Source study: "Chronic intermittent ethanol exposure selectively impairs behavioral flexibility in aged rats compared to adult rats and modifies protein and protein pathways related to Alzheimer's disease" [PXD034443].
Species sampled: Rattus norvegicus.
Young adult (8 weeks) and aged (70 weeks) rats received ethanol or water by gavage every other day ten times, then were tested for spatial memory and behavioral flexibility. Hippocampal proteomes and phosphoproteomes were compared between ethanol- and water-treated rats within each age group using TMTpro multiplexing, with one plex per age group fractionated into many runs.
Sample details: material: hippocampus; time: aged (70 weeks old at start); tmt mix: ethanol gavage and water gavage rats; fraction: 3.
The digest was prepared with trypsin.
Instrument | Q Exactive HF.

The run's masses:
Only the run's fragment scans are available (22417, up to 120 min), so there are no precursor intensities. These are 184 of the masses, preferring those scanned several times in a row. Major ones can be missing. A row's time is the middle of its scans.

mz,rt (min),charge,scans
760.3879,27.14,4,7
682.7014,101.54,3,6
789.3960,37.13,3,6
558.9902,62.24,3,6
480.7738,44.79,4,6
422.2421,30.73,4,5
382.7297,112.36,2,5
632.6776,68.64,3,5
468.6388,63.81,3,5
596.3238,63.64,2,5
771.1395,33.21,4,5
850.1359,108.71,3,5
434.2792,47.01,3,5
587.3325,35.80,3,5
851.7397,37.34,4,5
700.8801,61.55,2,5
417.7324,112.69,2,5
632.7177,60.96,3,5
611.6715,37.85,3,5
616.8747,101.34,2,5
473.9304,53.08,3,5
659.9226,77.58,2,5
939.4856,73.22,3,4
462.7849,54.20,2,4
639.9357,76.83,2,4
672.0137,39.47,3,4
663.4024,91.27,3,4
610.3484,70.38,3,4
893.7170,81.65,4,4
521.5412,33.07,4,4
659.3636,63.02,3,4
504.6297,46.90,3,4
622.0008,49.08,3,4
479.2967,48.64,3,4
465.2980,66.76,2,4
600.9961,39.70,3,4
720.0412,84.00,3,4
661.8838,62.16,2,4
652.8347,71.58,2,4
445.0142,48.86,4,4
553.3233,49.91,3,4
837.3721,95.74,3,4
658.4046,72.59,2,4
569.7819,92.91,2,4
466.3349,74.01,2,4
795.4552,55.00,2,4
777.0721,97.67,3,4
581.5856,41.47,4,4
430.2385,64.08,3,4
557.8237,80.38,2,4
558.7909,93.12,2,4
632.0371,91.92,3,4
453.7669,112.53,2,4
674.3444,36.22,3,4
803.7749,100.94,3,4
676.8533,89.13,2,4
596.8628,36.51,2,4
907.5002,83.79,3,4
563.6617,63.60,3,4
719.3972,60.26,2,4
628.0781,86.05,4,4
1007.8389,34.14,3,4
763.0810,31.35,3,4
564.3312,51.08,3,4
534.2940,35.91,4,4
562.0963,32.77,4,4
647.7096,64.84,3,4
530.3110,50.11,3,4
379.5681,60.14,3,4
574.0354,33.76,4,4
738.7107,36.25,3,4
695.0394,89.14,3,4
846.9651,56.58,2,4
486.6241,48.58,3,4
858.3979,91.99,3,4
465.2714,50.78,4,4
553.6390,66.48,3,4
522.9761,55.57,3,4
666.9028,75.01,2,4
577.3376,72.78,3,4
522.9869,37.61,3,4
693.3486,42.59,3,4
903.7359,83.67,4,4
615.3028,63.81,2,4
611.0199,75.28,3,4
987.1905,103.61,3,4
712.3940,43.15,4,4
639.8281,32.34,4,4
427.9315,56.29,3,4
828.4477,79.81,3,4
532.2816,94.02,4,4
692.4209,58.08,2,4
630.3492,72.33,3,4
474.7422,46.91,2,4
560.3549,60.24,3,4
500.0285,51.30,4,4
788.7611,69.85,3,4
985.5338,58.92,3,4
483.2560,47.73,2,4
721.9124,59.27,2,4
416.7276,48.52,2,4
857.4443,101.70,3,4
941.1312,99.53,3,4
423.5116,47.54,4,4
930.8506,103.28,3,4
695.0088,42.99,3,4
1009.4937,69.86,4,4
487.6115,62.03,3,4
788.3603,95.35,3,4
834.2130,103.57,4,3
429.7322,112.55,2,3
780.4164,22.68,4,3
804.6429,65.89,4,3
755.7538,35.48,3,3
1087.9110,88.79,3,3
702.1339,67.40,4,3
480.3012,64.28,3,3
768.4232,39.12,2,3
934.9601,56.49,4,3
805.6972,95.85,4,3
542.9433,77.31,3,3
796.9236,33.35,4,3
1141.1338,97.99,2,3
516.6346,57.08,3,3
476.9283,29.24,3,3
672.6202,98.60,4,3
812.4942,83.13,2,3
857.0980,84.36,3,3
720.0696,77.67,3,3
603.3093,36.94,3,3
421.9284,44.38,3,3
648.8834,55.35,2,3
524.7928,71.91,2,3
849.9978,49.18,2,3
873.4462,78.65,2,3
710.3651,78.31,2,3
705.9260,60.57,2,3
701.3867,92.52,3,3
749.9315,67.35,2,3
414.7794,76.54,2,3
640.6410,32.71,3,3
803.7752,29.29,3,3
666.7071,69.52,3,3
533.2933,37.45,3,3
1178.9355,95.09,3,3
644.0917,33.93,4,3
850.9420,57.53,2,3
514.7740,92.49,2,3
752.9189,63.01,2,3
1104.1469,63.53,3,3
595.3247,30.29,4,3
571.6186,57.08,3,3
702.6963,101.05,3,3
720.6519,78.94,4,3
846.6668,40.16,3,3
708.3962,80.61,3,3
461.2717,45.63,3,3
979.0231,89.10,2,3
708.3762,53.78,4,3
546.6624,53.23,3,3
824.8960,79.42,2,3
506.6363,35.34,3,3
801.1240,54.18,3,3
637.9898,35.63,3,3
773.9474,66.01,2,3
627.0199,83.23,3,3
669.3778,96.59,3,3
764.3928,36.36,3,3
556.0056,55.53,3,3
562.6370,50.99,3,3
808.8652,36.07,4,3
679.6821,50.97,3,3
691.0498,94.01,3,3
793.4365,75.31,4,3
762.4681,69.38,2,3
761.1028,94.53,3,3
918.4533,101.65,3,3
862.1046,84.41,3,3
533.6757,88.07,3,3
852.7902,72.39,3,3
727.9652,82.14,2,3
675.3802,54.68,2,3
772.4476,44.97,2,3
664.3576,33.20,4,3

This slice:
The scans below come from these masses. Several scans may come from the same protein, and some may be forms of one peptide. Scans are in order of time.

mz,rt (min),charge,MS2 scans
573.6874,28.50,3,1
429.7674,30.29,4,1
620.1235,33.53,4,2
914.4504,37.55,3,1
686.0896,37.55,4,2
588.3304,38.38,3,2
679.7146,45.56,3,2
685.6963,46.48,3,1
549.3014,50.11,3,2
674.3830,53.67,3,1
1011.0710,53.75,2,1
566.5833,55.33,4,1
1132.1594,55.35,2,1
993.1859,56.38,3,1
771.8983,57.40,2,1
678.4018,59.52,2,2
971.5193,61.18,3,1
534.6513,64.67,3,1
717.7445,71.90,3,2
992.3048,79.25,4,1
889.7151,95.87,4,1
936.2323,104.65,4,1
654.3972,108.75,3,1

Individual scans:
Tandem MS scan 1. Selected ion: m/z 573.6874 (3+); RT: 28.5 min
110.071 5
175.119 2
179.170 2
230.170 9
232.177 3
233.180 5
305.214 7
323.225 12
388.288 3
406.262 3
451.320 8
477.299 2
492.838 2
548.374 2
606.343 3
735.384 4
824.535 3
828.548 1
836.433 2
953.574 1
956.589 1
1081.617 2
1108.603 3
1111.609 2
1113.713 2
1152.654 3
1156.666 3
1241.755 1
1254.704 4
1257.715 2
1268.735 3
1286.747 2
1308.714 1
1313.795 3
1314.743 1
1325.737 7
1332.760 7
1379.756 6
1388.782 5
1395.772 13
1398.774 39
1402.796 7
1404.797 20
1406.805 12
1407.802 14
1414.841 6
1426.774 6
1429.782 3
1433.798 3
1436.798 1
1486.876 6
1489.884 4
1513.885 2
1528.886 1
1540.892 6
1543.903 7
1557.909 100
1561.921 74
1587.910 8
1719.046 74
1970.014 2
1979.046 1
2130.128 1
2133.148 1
Possible peptides:
1. (+304.21)-TAEETK(+304.21)K(+304.21)	probable, 90%
From: A-kinase anchoring protein 5 (Akap5, A0ABK0M644)
Ion assignments: y1 = 451.320; y3++ = 492.838; y4 = 1113.713; y6 = 1313.795; b1 = 406.262; b2 = 477.299; b3 = 606.343; b4 = 735.384; b5 = 836.433; b6 = 1268.735; precursor = 1719.046; whole tag = 305.214

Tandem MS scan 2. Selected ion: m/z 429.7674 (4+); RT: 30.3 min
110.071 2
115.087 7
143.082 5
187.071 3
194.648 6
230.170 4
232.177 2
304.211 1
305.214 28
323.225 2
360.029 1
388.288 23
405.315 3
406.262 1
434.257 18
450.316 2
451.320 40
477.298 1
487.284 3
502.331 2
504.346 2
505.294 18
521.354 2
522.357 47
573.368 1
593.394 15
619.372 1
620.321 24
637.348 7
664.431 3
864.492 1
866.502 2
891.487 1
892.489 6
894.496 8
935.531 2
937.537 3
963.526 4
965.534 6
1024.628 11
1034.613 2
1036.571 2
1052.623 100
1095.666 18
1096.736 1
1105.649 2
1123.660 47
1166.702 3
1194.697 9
Possible peptides:
1. (+304.21)-EADK(+304.21)AAAK(+304.21)	secure, 99%
From: Brain acid soluble protein 1 (Basp1, Q05175)
Ion assignments: y1 = 451.320; y2 = 522.357; y3 = 593.394; y4 = 664.431; y5 = 1096.736; b1 = 434.257; b2 = 505.294; b3 = 620.321; b4 = 1052.623; b5 = 1123.660; b6 = 1194.697; y2-H2O = 504.346; b2-H2O = 487.284; b4-H2O = 1034.613; b5-H2O = 1105.649; a1 = 406.262; a2 = 477.298; a4 = 1024.628; a5 = 1095.666; a6 = 1166.702; internal AA-CO = 115.087; internal AA = 143.082; internal AD = 187.071; internal ADK(+304.21) = 619.372; whole tag = 305.214

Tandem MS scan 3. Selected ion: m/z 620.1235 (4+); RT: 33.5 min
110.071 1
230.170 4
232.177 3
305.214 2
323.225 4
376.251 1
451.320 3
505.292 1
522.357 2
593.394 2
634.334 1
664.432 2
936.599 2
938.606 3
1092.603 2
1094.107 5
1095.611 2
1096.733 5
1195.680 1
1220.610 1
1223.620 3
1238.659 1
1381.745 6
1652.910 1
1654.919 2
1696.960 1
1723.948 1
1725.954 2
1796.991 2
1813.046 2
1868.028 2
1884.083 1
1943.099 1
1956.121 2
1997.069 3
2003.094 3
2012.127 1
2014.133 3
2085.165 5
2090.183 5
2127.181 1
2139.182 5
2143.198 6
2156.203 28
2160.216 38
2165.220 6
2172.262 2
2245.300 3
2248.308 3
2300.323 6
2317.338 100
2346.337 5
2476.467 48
Compared with scan 2, this peptide measures about 761.42 Da heavier. The peaks in common include scan 2's y1, y2, y3, y4 and y5. Shifted by that mass: scan 2's b1 to 1195.680 (b5 here), b3 to 1381.745 (b7 here), b6 to 1956.121 (b10 here).
Possible peptides:
1. (+304.21)-AEEK(+304.21)EADK(+304.21)AAAK(+304.21)	probable, 90%
From: Brain acid soluble protein 1 (Basp1, Q05175)
Ion assignments: y1 = 451.320; y2 = 522.357; y3 = 593.394; y4 = 664.432; y5 = 1096.733; b1 = 376.251; b2 = 505.292; b3 = 634.334; b5 = 1195.680; b7 = 1381.745; b10 = 1956.121; whole tag = 305.214

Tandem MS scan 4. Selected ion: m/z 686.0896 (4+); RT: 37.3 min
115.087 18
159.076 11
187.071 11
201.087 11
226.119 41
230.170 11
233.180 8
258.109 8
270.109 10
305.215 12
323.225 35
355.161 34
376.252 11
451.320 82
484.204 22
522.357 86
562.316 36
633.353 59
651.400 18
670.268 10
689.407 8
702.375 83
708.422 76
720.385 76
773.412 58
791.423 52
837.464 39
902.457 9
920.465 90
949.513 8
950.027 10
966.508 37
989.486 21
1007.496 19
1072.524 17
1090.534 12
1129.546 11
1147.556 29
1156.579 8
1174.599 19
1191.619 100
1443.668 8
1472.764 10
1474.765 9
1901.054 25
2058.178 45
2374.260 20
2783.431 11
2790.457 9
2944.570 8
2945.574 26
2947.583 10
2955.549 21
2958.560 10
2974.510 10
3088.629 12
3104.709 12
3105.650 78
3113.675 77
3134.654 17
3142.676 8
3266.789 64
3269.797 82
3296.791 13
Possible peptides:
1. (+304.21)-AGEASAESTGAADGAPQEEGEAK(+304.21)	secure, 99%
From: Brain acid soluble protein 1 (Basp1, Q05175)
Ion assignments: y1 = 451.320; y2 = 522.357; y3 = 651.400; y4 = 708.422; y5 = 837.464; y6 = 966.508; y8 = 1191.619; b1 = 376.252; b3 = 562.316; b4 = 633.353; b5 = 720.385; b6 = 791.423; b7 = 920.465; b8 = 1007.496; y8-NH3 = 1174.599; b5-H2O = 702.375; b6-H2O = 773.412; b7-H2O = 902.457; b8-H2O = 989.486; b10-H2O = 1147.556; internal AS = 159.076; internal GE = 187.071; internal EA = 201.087; internal PQ = 226.119; internal QE = 258.109; internal PQE = 355.161; internal PQEE = 484.204; internal PQEEGE = 670.268; whole tag = 305.215

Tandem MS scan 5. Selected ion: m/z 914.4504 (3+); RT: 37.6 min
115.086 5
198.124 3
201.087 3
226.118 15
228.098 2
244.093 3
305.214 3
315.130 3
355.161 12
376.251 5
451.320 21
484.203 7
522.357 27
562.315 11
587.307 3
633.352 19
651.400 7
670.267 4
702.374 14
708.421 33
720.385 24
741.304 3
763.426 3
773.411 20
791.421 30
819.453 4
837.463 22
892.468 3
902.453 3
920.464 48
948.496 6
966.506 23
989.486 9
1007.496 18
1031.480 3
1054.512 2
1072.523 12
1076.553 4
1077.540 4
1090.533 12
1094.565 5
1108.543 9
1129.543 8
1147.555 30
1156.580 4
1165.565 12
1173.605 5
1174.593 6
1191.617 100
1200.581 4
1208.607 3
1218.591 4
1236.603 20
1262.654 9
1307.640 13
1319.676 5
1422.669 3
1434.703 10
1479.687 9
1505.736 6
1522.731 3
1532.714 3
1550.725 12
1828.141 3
Same neutral mass as scan 4, in a different charge state and at about the same time. Shared peaks include that scan's b8, y1, y2, y3, y4, y5, y6 and y8.
Possible peptides:
1. (+304.21)-AGEASAESTGAADGAPQEEGEAK(+304.21)	secure, 99%
From: Brain acid soluble protein 1 (Basp1, Q05175)
Ion assignments: y1 = 451.320; y2 = 522.357; y3 = 651.400; y4 = 708.421; y5 = 837.463; y6 = 966.506; y7 = 1094.565; y8 = 1191.617; y9 = 1262.654; y10 = 1319.676; y11 = 1434.703; y12 = 1505.736; b1 = 376.251; b3 = 562.315; b4 = 633.352; b5 = 720.385; b6 = 791.421; b7 = 920.464; b8 = 1007.496; b9 = 1108.543; b10 = 1165.565; b11 = 1236.603; b12 = 1307.640; b13 = 1422.669; b14 = 1479.687; b15 = 1550.725; y5-H2O = 819.453; y6-H2O = 948.496; y7-H2O = 1076.553; y7-NH3 = 1077.540; y8-H2O = 1173.605; y8-NH3 = 1174.593; y8-H2O++ = 587.307; b5-H2O = 702.374; b6-H2O = 773.411; b7-H2O = 902.453; b8-H2O = 989.486; b10-H2O = 1147.555; b11-H2O = 1218.591; b15-H2O = 1532.714; a6 = 763.426; a7 = 892.468; a11 = 1208.607; a15 = 1522.731; internal PQ-CO = 198.124; internal EA = 201.087; internal PQ = 226.118; internal ADG = 244.093; internal GAAD = 315.130; internal PQE = 355.161; internal PQEE = 484.203; internal PQEEGE = 670.267; whole tag = 305.214

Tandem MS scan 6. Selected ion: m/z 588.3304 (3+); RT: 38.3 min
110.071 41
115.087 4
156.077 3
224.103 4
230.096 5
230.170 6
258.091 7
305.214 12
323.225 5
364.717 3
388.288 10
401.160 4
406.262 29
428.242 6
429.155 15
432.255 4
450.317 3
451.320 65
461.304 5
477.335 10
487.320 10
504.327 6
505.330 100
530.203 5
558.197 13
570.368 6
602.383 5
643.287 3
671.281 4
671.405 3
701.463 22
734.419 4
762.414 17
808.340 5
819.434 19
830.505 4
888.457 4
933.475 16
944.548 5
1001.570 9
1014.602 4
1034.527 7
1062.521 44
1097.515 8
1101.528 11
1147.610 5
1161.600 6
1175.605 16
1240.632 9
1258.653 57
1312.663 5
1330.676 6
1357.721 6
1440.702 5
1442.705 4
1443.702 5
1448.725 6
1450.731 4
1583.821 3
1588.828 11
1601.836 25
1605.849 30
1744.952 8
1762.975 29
Possible peptides:
1. (+304.21)-TVPC(+57.02)GNELHK(+304.21)	secure, 99%
From: Ras-related protein Rab-31 (Rab31, Q6GQP4)
Ion assignments: y1 = 451.320; y3 = 701.463; y4 = 830.505; y5 = 944.548; y6 = 1001.570; y7 = 1161.600; y8 = 1258.653; y9 = 1357.721; b1 = 406.262; b2 = 505.330; b3 = 602.383; b4 = 762.414; b5 = 819.434; b6 = 933.475; b7 = 1062.521; b8 = 1175.605; b9 = 1312.663; y2-H2O = 570.368; y8-H2O = 1240.632; b2-H2O = 487.320; a2 = 477.335; a4 = 734.419; a7 = 1034.527; a8 = 1147.610; precursor = 1762.975; internal PC(+57.02)-CO = 230.096; internal PC(+57.02) = 258.091; internal PC(+57.02)GN = 429.155; internal PC(+57.02)GNE = 558.197; internal PC(+57.02)GNEL = 671.281; H immonium = 110.071; whole tag = 305.214

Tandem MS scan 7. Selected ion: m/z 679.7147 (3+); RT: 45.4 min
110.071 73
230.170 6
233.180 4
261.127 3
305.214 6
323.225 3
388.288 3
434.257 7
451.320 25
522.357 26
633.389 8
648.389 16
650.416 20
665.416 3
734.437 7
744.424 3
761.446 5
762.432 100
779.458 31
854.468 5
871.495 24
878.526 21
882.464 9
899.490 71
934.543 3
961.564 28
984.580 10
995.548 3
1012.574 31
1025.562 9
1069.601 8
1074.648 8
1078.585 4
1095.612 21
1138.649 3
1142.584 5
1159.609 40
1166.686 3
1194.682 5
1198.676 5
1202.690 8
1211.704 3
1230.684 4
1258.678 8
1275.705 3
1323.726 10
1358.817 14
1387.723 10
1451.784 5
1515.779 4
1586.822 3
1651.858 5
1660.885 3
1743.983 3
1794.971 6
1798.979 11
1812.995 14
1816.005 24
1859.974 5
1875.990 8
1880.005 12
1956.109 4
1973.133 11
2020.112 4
Possible peptides:
1. (+304.21)-ETLNHLM(+15.99)VEQAK(+304.21)	secure, 99%
From: Unconventional myosin-Va (Myo5a, Q9QYF3)
Ion assignments: y1 = 451.320; y2 = 522.357; y3 = 650.416; y4 = 779.458; y5 = 878.526; y6 = 1025.562; y7 = 1138.649; y8 = 1275.705; b1 = 434.257; b3 = 648.389; b4 = 762.432; b5 = 899.490; b6 = 1012.574; b7 = 1159.609; b8 = 1258.678; b9 = 1387.723; b10 = 1515.779; b11 = 1586.822; y3-NH3 = 633.389; y4-H2O = 761.446; y6-CH4SO = 961.564; y7-CH4SO = 1074.648; y8-CH4SO = 1211.704; b4-H2O = 744.424; b5-NH3 = 882.464; b6-NH3 = 995.548; b7-CH4SO = 1095.612; b7-NH3 = 1142.584; b8-CH4SO = 1194.682; b9-CH4SO = 1323.726; b10-CH4SO = 1451.784; a4 = 734.437; a5 = 871.495; a6 = 984.580; a8 = 1230.684; internal LM(+15.99) = 261.127; H immonium = 110.071; whole tag = 305.214

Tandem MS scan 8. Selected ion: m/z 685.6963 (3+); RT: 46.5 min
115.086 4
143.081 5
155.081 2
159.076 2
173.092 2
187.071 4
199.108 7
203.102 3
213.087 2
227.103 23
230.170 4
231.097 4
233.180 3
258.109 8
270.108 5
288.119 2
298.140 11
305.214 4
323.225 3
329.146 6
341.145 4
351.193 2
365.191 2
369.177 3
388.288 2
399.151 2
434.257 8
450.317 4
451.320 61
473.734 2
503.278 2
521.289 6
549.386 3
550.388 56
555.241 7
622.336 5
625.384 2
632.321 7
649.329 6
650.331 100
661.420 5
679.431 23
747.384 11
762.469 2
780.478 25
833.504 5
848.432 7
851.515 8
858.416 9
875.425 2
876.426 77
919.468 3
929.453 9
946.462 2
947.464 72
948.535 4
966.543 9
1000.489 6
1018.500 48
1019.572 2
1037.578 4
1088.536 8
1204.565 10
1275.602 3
Possible peptides:
1. (+304.21)-ESEPQ(+0.98)AAADATEVK(+304.21)	secure, 99%
From: Brain acid soluble protein 1 (Basp1, Q05175)
Ion assignments: y1 = 451.320; y2 = 550.388; y3 = 679.431; y4 = 780.478; y5 = 851.515; y6 = 966.543; y7 = 1037.578; b1 = 434.257; b2 = 521.289; b3 = 650.331; b4 = 747.384; b5 = 876.426; b6 = 947.464; b7 = 1018.500; b9 = 1204.565; b10 = 1275.602; y3-H2O = 661.420; y4-H2O = 762.469; y5-H2O = 833.504; y6-H2O = 948.535; y7-H2O = 1019.572; b2-H2O = 503.278; b3-H2O = 632.321; b5-H2O = 858.416; b6-H2O = 929.453; b7-H2O = 1000.489; a3 = 622.336; a5 = 848.432; a6 = 919.468; internal AA-CO = 115.086; internal AA = 143.081; internal AT-H2O = 155.081; internal AD-CO = 159.076; internal AT = 173.092; internal AD = 187.071; internal EP-CO = 199.108; internal TE-CO = 203.102; internal TE-H2O = 213.087; internal EP = 227.103; internal TE = 231.097; internal AAD = 258.109; internal DAT-H2O = 270.108; internal DAT = 288.119; internal PQ(+0.98)A = 298.140; internal AAAD = 329.146; internal PQ(+0.98)AA = 369.177; internal PQ(+0.98)AAAD = 555.241; whole tag = 305.214

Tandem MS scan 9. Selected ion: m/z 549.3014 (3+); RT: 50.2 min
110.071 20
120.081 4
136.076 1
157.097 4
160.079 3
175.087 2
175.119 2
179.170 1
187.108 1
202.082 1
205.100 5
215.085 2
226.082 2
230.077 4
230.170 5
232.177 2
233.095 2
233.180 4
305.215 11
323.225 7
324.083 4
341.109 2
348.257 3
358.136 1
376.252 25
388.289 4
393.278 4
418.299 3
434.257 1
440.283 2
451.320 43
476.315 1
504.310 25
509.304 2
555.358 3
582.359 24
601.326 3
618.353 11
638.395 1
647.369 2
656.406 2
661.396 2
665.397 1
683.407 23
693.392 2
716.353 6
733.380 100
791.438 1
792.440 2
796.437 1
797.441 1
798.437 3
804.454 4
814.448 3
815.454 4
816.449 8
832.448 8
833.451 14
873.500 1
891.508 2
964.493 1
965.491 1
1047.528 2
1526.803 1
Possible peptides:
1. (+304.21)-AQNDVMTMK(+304.21)	secure, 99%
From: B-cell receptor-associated protein (Bcap29, Q5XIU4)
Ion assignments: y1 = 451.320; y2 = 582.359; y3 = 683.407; y4 = 814.448; b1 = 376.252; b2 = 504.310; b3 = 618.353; b4 = 733.380; b5 = 832.448; y3-H2O = 665.397; y4-H2O = 796.437; b3-NH3 = 601.326; b4-NH3 = 716.353; a1 = 348.257; a2 = 476.315; a5 = 804.454; internal ND-CO = 202.082; internal MT-CO = 205.100; internal MT-H2O = 215.085; internal ND = 230.077; internal MT = 233.095; internal QND = 358.136; whole tag = 305.215

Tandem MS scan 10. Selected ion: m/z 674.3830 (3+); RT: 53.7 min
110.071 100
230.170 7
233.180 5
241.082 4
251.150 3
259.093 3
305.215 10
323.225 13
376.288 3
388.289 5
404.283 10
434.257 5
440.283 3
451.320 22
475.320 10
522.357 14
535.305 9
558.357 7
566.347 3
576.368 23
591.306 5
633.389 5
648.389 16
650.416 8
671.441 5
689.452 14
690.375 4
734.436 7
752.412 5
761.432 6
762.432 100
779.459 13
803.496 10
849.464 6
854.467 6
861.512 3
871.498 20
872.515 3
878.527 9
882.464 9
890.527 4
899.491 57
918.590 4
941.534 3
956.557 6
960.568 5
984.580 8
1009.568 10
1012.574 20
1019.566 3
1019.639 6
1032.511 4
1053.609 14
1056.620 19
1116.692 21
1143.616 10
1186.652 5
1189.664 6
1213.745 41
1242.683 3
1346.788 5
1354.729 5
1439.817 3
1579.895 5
Compared with scan 7, this peptide measures about 16.00 Da lighter. Recurring here: that scan's b4, b5, b6, y1, y2, y3, y4 and y5. Shifted by that mass: scan 7's b7 to 1143.616, b8 to 1242.683, y6 to 1009.568.
Possible peptides:
1. (+304.21)-ETLNHLMVEQAK(+304.21)	secure, 99%
From: Unconventional myosin-Va (Myo5a, Q9QYF3)
Ion assignments: y1 = 451.320; y2 = 522.357; y3 = 650.416; y4 = 779.459; y5 = 878.527; y6 = 1009.568; b1 = 434.257; b2 = 535.305; b3 = 648.389; b4 = 762.432; b5 = 899.491; b6 = 1012.574; b7 = 1143.616; b8 = 1242.683; y3-NH3 = 633.389; b5-NH3 = 882.464; a4 = 734.436; a5 = 871.498; a6 = 984.580; internal HL = 251.150; H immonium = 110.071; whole tag = 305.215

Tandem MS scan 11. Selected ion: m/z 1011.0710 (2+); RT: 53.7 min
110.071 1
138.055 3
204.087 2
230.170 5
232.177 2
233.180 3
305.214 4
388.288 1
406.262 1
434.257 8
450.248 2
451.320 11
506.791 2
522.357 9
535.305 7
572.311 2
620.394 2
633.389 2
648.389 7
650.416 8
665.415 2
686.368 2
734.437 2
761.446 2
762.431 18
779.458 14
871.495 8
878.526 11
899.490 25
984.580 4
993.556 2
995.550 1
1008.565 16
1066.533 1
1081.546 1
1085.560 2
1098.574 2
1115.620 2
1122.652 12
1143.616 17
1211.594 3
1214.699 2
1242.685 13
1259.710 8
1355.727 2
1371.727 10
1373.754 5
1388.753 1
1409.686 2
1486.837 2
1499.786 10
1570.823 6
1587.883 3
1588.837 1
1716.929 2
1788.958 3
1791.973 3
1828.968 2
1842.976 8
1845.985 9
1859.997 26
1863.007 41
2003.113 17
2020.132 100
The same neutral mass as scan 10, at another charge and at about the same time. The peaks in common include scan 10's b5, b7, b8, y1, y2, y3, y4 and y5.
Possible peptides:
1. (+304.21)-ETLNHLMVEQAK(+304.21)	secure, 99%
From: Unconventional myosin-Va (Myo5a, Q9QYF3)
Ion assignments: y1 = 451.320; y2 = 522.357; y3 = 650.416; y4 = 779.458; y5 = 878.526; y7 = 1122.652; y8 = 1259.710; y9 = 1373.754; y10 = 1486.837; y11 = 1587.883; b1 = 434.257; b2 = 535.305; b3 = 648.389; b4 = 762.431; b5 = 899.490; b6++ = 506.791; b7 = 1143.616; b7++ = 572.311; b8 = 1242.685; b9 = 1371.727; b9++ = 686.368; b10 = 1499.786; b11 = 1570.823; y3-NH3 = 633.389; y4-H2O = 761.446; b6-NH3 = 995.550; a1 = 406.262; a3 = 620.394; a4 = 734.437; a5 = 871.495; a7 = 1115.620; H immonium = 110.071; whole tag = 305.214

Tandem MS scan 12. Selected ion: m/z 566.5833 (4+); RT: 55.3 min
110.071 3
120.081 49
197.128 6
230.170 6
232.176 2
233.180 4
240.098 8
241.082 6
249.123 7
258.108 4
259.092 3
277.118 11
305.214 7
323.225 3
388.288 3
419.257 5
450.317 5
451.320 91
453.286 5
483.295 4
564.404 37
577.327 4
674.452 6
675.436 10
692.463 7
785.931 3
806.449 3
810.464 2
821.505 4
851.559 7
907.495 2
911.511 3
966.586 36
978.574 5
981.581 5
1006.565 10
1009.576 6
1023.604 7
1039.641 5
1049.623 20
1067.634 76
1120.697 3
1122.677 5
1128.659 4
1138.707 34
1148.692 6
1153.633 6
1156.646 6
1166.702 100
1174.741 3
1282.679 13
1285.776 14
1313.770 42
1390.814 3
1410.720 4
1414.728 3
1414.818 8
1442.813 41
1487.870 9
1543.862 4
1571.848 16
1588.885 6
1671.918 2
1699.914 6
Possible peptides:
1. (+304.21)-NK(+304.21)DTVFEEQIK(+304.21)	secure, 99%
From: Unconventional myosin-Va (Myo5a, Q9QYF3)
Ion assignments: y1 = 451.320; y2 = 564.404; y3 = 692.463; y4 = 821.505; b1 = 419.257; b2 = 851.559; b3 = 966.586; b4 = 1067.634; b5 = 1166.702; b6 = 1313.770; b7 = 1442.813; b8 = 1571.848; b9 = 1699.914; y3-H2O = 674.452; y3-NH3 = 675.436; b4-H2O = 1049.623; b5-H2O = 1148.692; a4 = 1039.641; a5 = 1138.707; a6 = 1285.776; a7 = 1414.818; a8 = 1543.862; a9 = 1671.918; internal EQ-H2O = 240.098; internal EE-H2O = 241.082; internal FE-CO = 249.123; internal EQ = 258.108; internal EE = 259.092; internal FE = 277.118; F immonium = 120.081; whole tag = 305.214

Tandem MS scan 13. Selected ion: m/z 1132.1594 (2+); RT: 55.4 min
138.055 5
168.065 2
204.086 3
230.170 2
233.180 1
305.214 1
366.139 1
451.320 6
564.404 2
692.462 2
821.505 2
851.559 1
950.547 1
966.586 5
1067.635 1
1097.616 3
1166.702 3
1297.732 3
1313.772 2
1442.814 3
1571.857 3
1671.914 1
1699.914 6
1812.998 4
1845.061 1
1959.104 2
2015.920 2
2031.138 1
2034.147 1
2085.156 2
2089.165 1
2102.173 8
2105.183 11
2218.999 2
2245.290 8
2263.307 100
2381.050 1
Same neutral mass as scan 12, at another charge and at about the same time. Recurring here: scan 12's b6, b7, b8, b9, y1, y2, y3 and y4.
Possible peptides:
1. (+304.21)-NK(+304.21)DTVFEEQIK(+304.21)	secure, 99%
From: Unconventional myosin-Va (Myo5a, Q9QYF3)
Ion assignments: y1 = 451.320; y2 = 564.404; y3 = 692.462; y4 = 821.505; y5 = 950.547; y6 = 1097.616; y8 = 1297.732; y10 = 1845.061; b2 = 851.559; b3 = 966.586; b4 = 1067.635; b5 = 1166.702; b6 = 1313.772; b7 = 1442.814; b8 = 1571.857; b9 = 1699.914; b10 = 1812.998; a9 = 1671.914; precursor = 2263.307; whole tag = 305.214

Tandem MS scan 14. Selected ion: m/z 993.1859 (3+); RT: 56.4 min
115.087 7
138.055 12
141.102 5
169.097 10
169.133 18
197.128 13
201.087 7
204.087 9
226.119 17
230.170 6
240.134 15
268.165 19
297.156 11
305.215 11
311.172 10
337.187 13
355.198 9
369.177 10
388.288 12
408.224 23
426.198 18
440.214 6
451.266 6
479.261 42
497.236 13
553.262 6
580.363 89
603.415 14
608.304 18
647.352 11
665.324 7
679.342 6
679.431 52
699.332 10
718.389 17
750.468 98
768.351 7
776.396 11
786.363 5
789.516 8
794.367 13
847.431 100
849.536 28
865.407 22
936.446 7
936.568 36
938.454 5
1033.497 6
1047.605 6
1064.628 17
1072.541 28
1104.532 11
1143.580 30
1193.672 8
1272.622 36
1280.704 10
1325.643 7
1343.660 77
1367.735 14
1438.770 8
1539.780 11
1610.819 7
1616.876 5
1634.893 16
Possible peptides:
1. APAPAAPAAEPQAEAPVASSEQSVAVK(+304.21)E	secure, 99%
From: Brain acid soluble protein 1 (Basp1, Q05175)
Ion assignments: y2 = 580.363; y3 = 679.431; y4 = 750.468; y5 = 849.536; y6 = 936.568; y7 = 1064.628; y8 = 1193.672; y9 = 1280.704; y10 = 1367.735; y11 = 1438.770; y13 = 1634.893; b2 = 169.097; b3 = 240.134; b4 = 337.187; b5 = 408.224; b6 = 479.261; b8 = 647.352; b9 = 718.389; b10 = 847.431; b12 = 1072.541; b13 = 1143.580; b14 = 1272.622; b15 = 1343.660; b17 = 1539.780; b18 = 1610.819; y7-NH3 = 1047.605; y13-H2O = 1616.876; b15-H2O = 1325.643; a2 = 141.102; a6 = 451.266; internal PV-CO = 169.133; internal PV = 197.128; internal AE = 201.087; internal PQ = 226.119; internal APV = 268.165; internal PQA = 297.156; internal APAA = 311.172; internal PVAS = 355.198; internal PAAE = 369.177; internal AEPQ = 426.198; internal PQAEA = 497.236; internal AVK(+304.21) = 603.415; whole tag = 305.215

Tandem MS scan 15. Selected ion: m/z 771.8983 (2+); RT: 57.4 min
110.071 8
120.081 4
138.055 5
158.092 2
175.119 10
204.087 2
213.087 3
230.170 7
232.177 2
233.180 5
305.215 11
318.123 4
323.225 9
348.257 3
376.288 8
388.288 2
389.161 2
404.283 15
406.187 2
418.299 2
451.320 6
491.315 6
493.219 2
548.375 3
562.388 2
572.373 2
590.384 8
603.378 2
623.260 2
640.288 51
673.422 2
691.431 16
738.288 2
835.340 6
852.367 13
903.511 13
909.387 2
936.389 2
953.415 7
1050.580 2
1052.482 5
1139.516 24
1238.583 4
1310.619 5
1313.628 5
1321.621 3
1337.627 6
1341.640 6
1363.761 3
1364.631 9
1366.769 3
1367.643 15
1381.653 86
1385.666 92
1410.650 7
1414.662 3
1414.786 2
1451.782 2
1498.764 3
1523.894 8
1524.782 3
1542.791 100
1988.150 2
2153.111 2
Possible peptides:
1. (+304.21)-VSVTPDFSAC(+57.02)R	secure, 99%
From: Ribosome binding factor A (Rbfa, D3ZT82)
Ion assignments: y1 = 175.119; y3 = 406.187; y4 = 493.219; y5 = 640.288; y7 = 852.367; y8 = 953.415; y9 = 1052.482; y10 = 1139.516; b1 = 404.283; b2 = 491.315; b3 = 590.384; b4 = 691.431; b6 = 903.511; b7 = 1050.580; y1-NH3 = 158.092; y2-NH3 = 318.123; y3-NH3 = 389.161; y5-NH3 = 623.260; y6-NH3 = 738.288; y7-NH3 = 835.340; y8-NH3 = 936.389; b3-H2O = 572.373; b4-H2O = 673.422; a1 = 376.288; a3 = 562.388; precursor = 1542.791; F immonium = 120.081; whole tag = 305.215

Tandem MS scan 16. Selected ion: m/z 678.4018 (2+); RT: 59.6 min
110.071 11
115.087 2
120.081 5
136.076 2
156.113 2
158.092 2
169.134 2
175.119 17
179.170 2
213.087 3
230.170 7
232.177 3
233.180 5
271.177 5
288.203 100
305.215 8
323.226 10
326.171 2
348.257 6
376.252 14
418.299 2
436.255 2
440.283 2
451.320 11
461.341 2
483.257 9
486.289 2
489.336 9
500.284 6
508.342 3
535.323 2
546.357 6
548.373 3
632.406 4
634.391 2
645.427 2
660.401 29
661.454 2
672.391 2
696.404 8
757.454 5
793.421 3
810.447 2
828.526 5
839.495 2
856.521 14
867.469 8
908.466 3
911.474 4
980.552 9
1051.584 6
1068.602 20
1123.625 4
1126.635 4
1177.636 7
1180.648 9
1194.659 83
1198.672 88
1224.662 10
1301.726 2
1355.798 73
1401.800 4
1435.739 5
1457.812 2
Possible peptides:
1. (+304.21)-LSHLTPDLR	uncertain, 55%
From: Enkurin domain containing 1 (Enkd1, D4A243), if the peptide is right
Ion assignments: y1 = 175.119; y2 = 288.203; y4 = 500.284; b1 = 418.299; b5 = 856.521; b7 = 1068.602; y1-NH3 = 158.092; y2-NH3 = 271.177; y4-NH3 = 483.257; y6-H2O = 696.404; a5 = 828.526; precursor = 1355.798; internal PDL = 326.171; H immonium = 110.071; whole tag = 305.215

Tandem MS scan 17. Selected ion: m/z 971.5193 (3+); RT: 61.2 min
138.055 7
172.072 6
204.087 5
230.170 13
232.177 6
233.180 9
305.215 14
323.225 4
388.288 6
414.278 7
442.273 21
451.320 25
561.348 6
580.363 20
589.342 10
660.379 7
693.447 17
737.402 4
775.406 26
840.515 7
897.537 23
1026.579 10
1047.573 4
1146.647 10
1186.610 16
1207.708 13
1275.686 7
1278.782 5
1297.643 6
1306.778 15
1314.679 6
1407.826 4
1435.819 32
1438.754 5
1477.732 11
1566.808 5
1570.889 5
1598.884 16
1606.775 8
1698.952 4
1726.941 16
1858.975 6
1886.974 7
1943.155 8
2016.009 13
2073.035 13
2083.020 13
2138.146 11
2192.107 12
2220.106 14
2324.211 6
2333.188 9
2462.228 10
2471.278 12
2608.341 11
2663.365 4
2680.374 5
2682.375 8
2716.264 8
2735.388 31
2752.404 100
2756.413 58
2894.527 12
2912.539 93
Possible peptides:
1. (+304.21)-HFADK(+304.21)VEYQC(+57.02)EGFLEK(+304.21)	secure, 99%
From: Unconventional myosin-Va (Myo5a, Q9QYF3)
Ion assignments: y1 = 451.320; y2 = 580.363; y3 = 693.447; y4 = 840.515; y5 = 897.537; y6 = 1026.579; y7 = 1186.610; y8 = 1314.679; y9 = 1477.732; y10 = 1606.775; y12 = 2138.146; y14 = 2324.211; y15 = 2471.278; b1 = 442.273; b2 = 589.342; b3 = 660.379; b4 = 775.406; b5 = 1207.708; b6 = 1306.778; b7 = 1435.819; b8 = 1598.884; b9 = 1726.941; b10 = 1886.974; b11 = 2016.009; b12 = 2073.035; b13 = 2220.106; b14 = 2333.188; b15 = 2462.228; y8-NH3 = 1297.643; a1 = 414.278; a2 = 561.348; a6 = 1278.782; a7 = 1407.826; a8 = 1570.889; a9 = 1698.952; a10 = 1858.975; a13 = 2192.107; precursor = 2912.539; whole tag = 305.215

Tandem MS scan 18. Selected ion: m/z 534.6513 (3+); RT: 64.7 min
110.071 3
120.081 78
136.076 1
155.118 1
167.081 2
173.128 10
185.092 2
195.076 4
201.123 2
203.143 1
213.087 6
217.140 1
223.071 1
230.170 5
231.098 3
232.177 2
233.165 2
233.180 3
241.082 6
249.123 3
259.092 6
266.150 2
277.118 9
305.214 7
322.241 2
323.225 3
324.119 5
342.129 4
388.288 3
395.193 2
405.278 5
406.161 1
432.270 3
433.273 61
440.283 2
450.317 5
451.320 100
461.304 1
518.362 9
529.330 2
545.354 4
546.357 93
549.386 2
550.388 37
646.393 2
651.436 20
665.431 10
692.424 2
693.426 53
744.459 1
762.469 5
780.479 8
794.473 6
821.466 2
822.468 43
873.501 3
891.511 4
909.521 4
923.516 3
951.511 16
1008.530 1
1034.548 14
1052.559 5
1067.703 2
Possible peptides:
1. (+304.21)-QLFEETVK(+304.21)	secure, 99%
From: Golgin A7 family, member B (Golga7b, A0ABK0LAJ0)
Ion assignments: y1 = 451.320; y2 = 550.388; y3 = 651.436; y4 = 780.479; y5 = 909.521; b1 = 433.273; b2 = 546.357; b3 = 693.426; b4 = 822.468; b5 = 951.511; b6 = 1052.559; y4-H2O = 762.469; y5-H2O = 891.511; b2-NH3 = 529.330; b6-H2O = 1034.548; a1 = 405.278; a2 = 518.362; a3 = 665.431; a4 = 794.473; a5 = 923.516; internal TV-CO = 173.128; internal TV = 201.123; internal ET-H2O = 213.087; internal ET = 231.098; internal EE-H2O = 241.082; internal FE-CO = 249.123; internal EE = 259.092; internal FE = 277.118; internal FEE = 406.161; F immonium = 120.081; whole tag = 305.214

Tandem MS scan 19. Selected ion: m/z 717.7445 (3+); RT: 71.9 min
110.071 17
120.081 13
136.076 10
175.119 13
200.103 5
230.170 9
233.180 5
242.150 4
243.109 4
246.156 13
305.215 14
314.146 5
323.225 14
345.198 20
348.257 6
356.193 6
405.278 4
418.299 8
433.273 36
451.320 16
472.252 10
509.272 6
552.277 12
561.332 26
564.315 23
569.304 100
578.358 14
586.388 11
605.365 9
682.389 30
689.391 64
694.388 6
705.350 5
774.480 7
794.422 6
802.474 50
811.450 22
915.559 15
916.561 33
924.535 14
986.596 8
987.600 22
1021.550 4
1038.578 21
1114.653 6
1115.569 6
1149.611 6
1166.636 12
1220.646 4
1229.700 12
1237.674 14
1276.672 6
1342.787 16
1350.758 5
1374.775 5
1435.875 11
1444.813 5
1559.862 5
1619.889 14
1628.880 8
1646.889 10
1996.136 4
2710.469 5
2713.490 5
Possible peptides:
1. (+304.21)-QQQLLAQNLQLPPEAR	secure, 99%
From: Unconventional myosin-Va (Myo5a, Q9QYF3)
Ion assignments: y1 = 175.119; y2 = 246.156; y4 = 472.252; y5 = 569.304; y6 = 682.389; b1 = 433.273; b2 = 561.332; b3 = 689.391; b4 = 802.474; b5 = 915.559; b6 = 986.596; b7 = 1114.653; y5-NH3 = 552.277; a1 = 405.278; a4 = 774.480; internal AQ = 200.103; internal QL = 242.150; internal QN = 243.109; internal AQN = 314.146; internal QNL = 356.193; whole tag = 305.215

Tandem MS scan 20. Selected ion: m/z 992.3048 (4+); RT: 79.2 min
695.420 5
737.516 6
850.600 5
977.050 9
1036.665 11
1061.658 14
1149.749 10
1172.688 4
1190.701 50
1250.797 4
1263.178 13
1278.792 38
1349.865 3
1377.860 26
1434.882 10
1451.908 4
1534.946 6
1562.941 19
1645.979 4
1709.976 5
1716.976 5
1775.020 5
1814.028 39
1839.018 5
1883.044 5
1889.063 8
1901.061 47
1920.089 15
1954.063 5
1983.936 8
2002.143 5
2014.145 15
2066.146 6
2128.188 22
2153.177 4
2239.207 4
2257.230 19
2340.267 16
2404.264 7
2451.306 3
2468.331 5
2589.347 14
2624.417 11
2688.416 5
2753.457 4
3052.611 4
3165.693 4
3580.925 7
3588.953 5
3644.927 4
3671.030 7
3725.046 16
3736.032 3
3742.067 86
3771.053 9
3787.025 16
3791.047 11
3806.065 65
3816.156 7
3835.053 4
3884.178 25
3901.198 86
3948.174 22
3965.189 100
Possible peptides:
1. (+304.21)-K(+304.21)IGELEVGQM(+15.99)ENISPGQIIDEPIRPVNIPR	secure, 99%
From: Unconventional myosin-Va (Myo5a, Q9QYF3)
Ion assignments: y6 = 695.420; y9 = 1061.658; y10 = 1190.701; y15 = 1716.976; y16 = 1814.028; y17 = 1901.061; y18 = 2014.145; y19 = 2128.188; y20 = 2257.230; y21 = 2404.264; y23 = 2589.347; y24 = 2688.416; b1 = 737.516; b2 = 850.600; b4 = 1036.665; b5 = 1149.749; b6 = 1278.792; b7 = 1377.860; b8 = 1434.882; b9 = 1562.941; b10 = 1709.976; b11 = 1839.018; b13 = 2066.146; b14 = 2153.177; y10-H2O = 1172.688; y17-H2O = 1883.044; y20-H2O = 2239.207; y21-CH4SO = 2340.267; y22-CH4SO = 2468.331; y24-CH4SO = 2624.417; y25-CH4SO = 2753.457; y28-CH4SO = 3052.611; y29-CH4SO = 3165.693; b10-CH4SO = 1645.979; b11-CH4SO = 1775.020; b12-CH4SO = 1889.063; b13-CH4SO = 2002.143; a6 = 1250.797; a7 = 1349.865; a9 = 1534.946

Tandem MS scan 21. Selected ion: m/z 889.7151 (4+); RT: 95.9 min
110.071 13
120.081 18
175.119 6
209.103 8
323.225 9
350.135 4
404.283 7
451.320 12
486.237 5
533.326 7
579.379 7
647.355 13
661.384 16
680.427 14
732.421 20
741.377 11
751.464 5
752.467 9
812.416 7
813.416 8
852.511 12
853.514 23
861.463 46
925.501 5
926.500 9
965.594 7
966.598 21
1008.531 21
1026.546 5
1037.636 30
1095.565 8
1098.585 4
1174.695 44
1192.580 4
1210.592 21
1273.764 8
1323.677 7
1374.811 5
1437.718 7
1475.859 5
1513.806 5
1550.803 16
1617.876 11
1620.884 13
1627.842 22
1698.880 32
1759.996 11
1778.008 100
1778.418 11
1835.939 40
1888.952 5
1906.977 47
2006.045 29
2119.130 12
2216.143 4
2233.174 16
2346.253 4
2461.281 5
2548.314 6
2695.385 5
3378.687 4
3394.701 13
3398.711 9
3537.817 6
Possible peptides: unknown

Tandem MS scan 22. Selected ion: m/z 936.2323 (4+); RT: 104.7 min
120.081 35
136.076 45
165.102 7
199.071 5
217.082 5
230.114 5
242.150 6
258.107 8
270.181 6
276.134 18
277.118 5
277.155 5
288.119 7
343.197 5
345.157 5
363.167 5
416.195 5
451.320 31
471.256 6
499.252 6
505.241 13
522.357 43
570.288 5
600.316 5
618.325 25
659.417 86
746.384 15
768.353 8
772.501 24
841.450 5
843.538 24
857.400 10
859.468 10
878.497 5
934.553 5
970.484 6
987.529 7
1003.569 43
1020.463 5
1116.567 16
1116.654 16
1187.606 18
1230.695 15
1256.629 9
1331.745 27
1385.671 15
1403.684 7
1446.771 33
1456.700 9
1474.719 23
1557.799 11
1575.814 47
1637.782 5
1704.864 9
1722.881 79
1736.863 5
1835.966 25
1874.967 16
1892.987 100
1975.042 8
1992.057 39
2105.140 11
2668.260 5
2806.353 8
Possible peptides: unidentified

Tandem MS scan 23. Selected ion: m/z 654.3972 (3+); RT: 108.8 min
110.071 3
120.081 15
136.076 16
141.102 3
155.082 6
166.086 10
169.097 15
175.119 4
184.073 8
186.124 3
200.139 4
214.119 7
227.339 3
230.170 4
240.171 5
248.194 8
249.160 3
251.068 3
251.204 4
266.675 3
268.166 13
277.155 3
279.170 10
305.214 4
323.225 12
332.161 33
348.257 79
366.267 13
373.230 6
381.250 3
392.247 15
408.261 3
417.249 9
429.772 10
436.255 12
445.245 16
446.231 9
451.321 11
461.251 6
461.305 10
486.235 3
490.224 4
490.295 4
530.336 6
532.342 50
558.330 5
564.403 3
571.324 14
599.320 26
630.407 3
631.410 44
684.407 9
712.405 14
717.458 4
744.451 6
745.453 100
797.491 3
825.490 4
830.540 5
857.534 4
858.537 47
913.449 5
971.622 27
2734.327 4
Possible peptides:
1. (+304.21)-GVAVNLIPGLPAYILF	secure, 99%
From: a variant or close relative of Unconventional myosin-Va (Myo5a, Q9QYF3)
Ion assignments: y1 = 166.086; y2 = 279.170; b2 = 461.305; b3 = 532.342; b4 = 631.410; b5 = 745.453; b6 = 858.537; b7 = 971.622; a5 = 717.458; a6 = 830.540; internal PA-CO = 141.102; internal PG = 155.082; internal PA = 169.097; internal VN-CO = 186.124; internal VN = 214.119; internal YI-CO = 249.160; internal IPG = 268.166; internal YI = 277.155; internal PAY = 332.161; internal LIPG = 381.250; internal PGLPA = 436.255; internal LPAY = 445.245; internal PAYIL = 558.330; internal PGLPAY = 599.320; F immonium = 120.081; Y immonium = 136.076; whole tag = 305.214

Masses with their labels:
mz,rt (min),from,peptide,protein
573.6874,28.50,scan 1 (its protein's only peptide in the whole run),(+304.21)-TAEETK(+304.21)K(+304.21),Akap5 (rests on one peptide)
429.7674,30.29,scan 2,(+304.21)-EADK(+304.21)AAAK(+304.21),Basp1
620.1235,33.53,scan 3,(+304.21)-AEEK(+304.21)EADK(+304.21)AAAK(+304.21),Basp1
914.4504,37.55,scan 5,(+304.21)-AGEASAESTGAADGAPQEEGEAK(+304.21),Basp1
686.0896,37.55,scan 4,(+304.21)-AGEASAESTGAADGAPQEEGEAK(+304.21),Basp1
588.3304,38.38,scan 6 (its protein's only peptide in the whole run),(+304.21)-TVPC(+57.02)GNELHK(+304.21),Rab31 (rests on one peptide)
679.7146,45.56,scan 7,(+304.21)-ETLNHLM(+15.99)VEQAK(+304.21),Myo5a
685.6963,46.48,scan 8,(+304.21)-ESEPQ(+0.98)AAADATEVK(+304.21),Basp1
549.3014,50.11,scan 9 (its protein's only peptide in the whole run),(+304.21)-AQNDVMTMK(+304.21),Bcap29 (rests on one peptide)
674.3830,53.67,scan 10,(+304.21)-ETLNHLMVEQAK(+304.21),Myo5a
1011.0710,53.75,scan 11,(+304.21)-ETLNHLMVEQAK(+304.21),Myo5a
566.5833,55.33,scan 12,(+304.21)-NK(+304.21)DTVFEEQIK(+304.21),Myo5a
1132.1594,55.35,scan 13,(+304.21)-NK(+304.21)DTVFEEQIK(+304.21),Myo5a
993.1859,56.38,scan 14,APAPAAPAAEPQAEAPVASSEQSVAVK(+304.21)E,Basp1
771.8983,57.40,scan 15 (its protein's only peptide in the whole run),(+304.21)-VSVTPDFSAC(+57.02)R,Rbfa (rests on one peptide)
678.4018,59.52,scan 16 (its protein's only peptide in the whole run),(+304.21)-LSHLTPDLR (uncertain),"Enkd1, if the peptide is right (rests on one peptide)"
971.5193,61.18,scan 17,(+304.21)-HFADK(+304.21)VEYQC(+57.02)EGFLEK(+304.21),Myo5a
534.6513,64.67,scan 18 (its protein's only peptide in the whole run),(+304.21)-QLFEETVK(+304.21),Golga7b (rests on one peptide)
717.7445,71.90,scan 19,(+304.21)-QQQLLAQNLQLPPEAR,Myo5a
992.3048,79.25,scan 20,(+304.21)-K(+304.21)IGELEVGQM(+15.99)ENISPGQIIDEPIRPVNIPR,Myo5a
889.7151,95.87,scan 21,no label,-
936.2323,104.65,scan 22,no label,-
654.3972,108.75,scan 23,(+304.21)-GVAVNLIPGLPAYILF,a variant or close relative of Myo5a

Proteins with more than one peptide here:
- Scans 2, 3, 4, 5, 8 and 14: 5 peptides of Brain acid soluble protein 1 (Basp1, Q05175). These scans cover residues 39-52, 69-80, 123-145 and 193-220 of its 220 residues.
- Scans 7, 10, 11, 12, 13, 17, 19, 20 and 23: 6 peptides of Unconventional myosin-Va (Myo5a, Q9QYF3) or of its close relatives.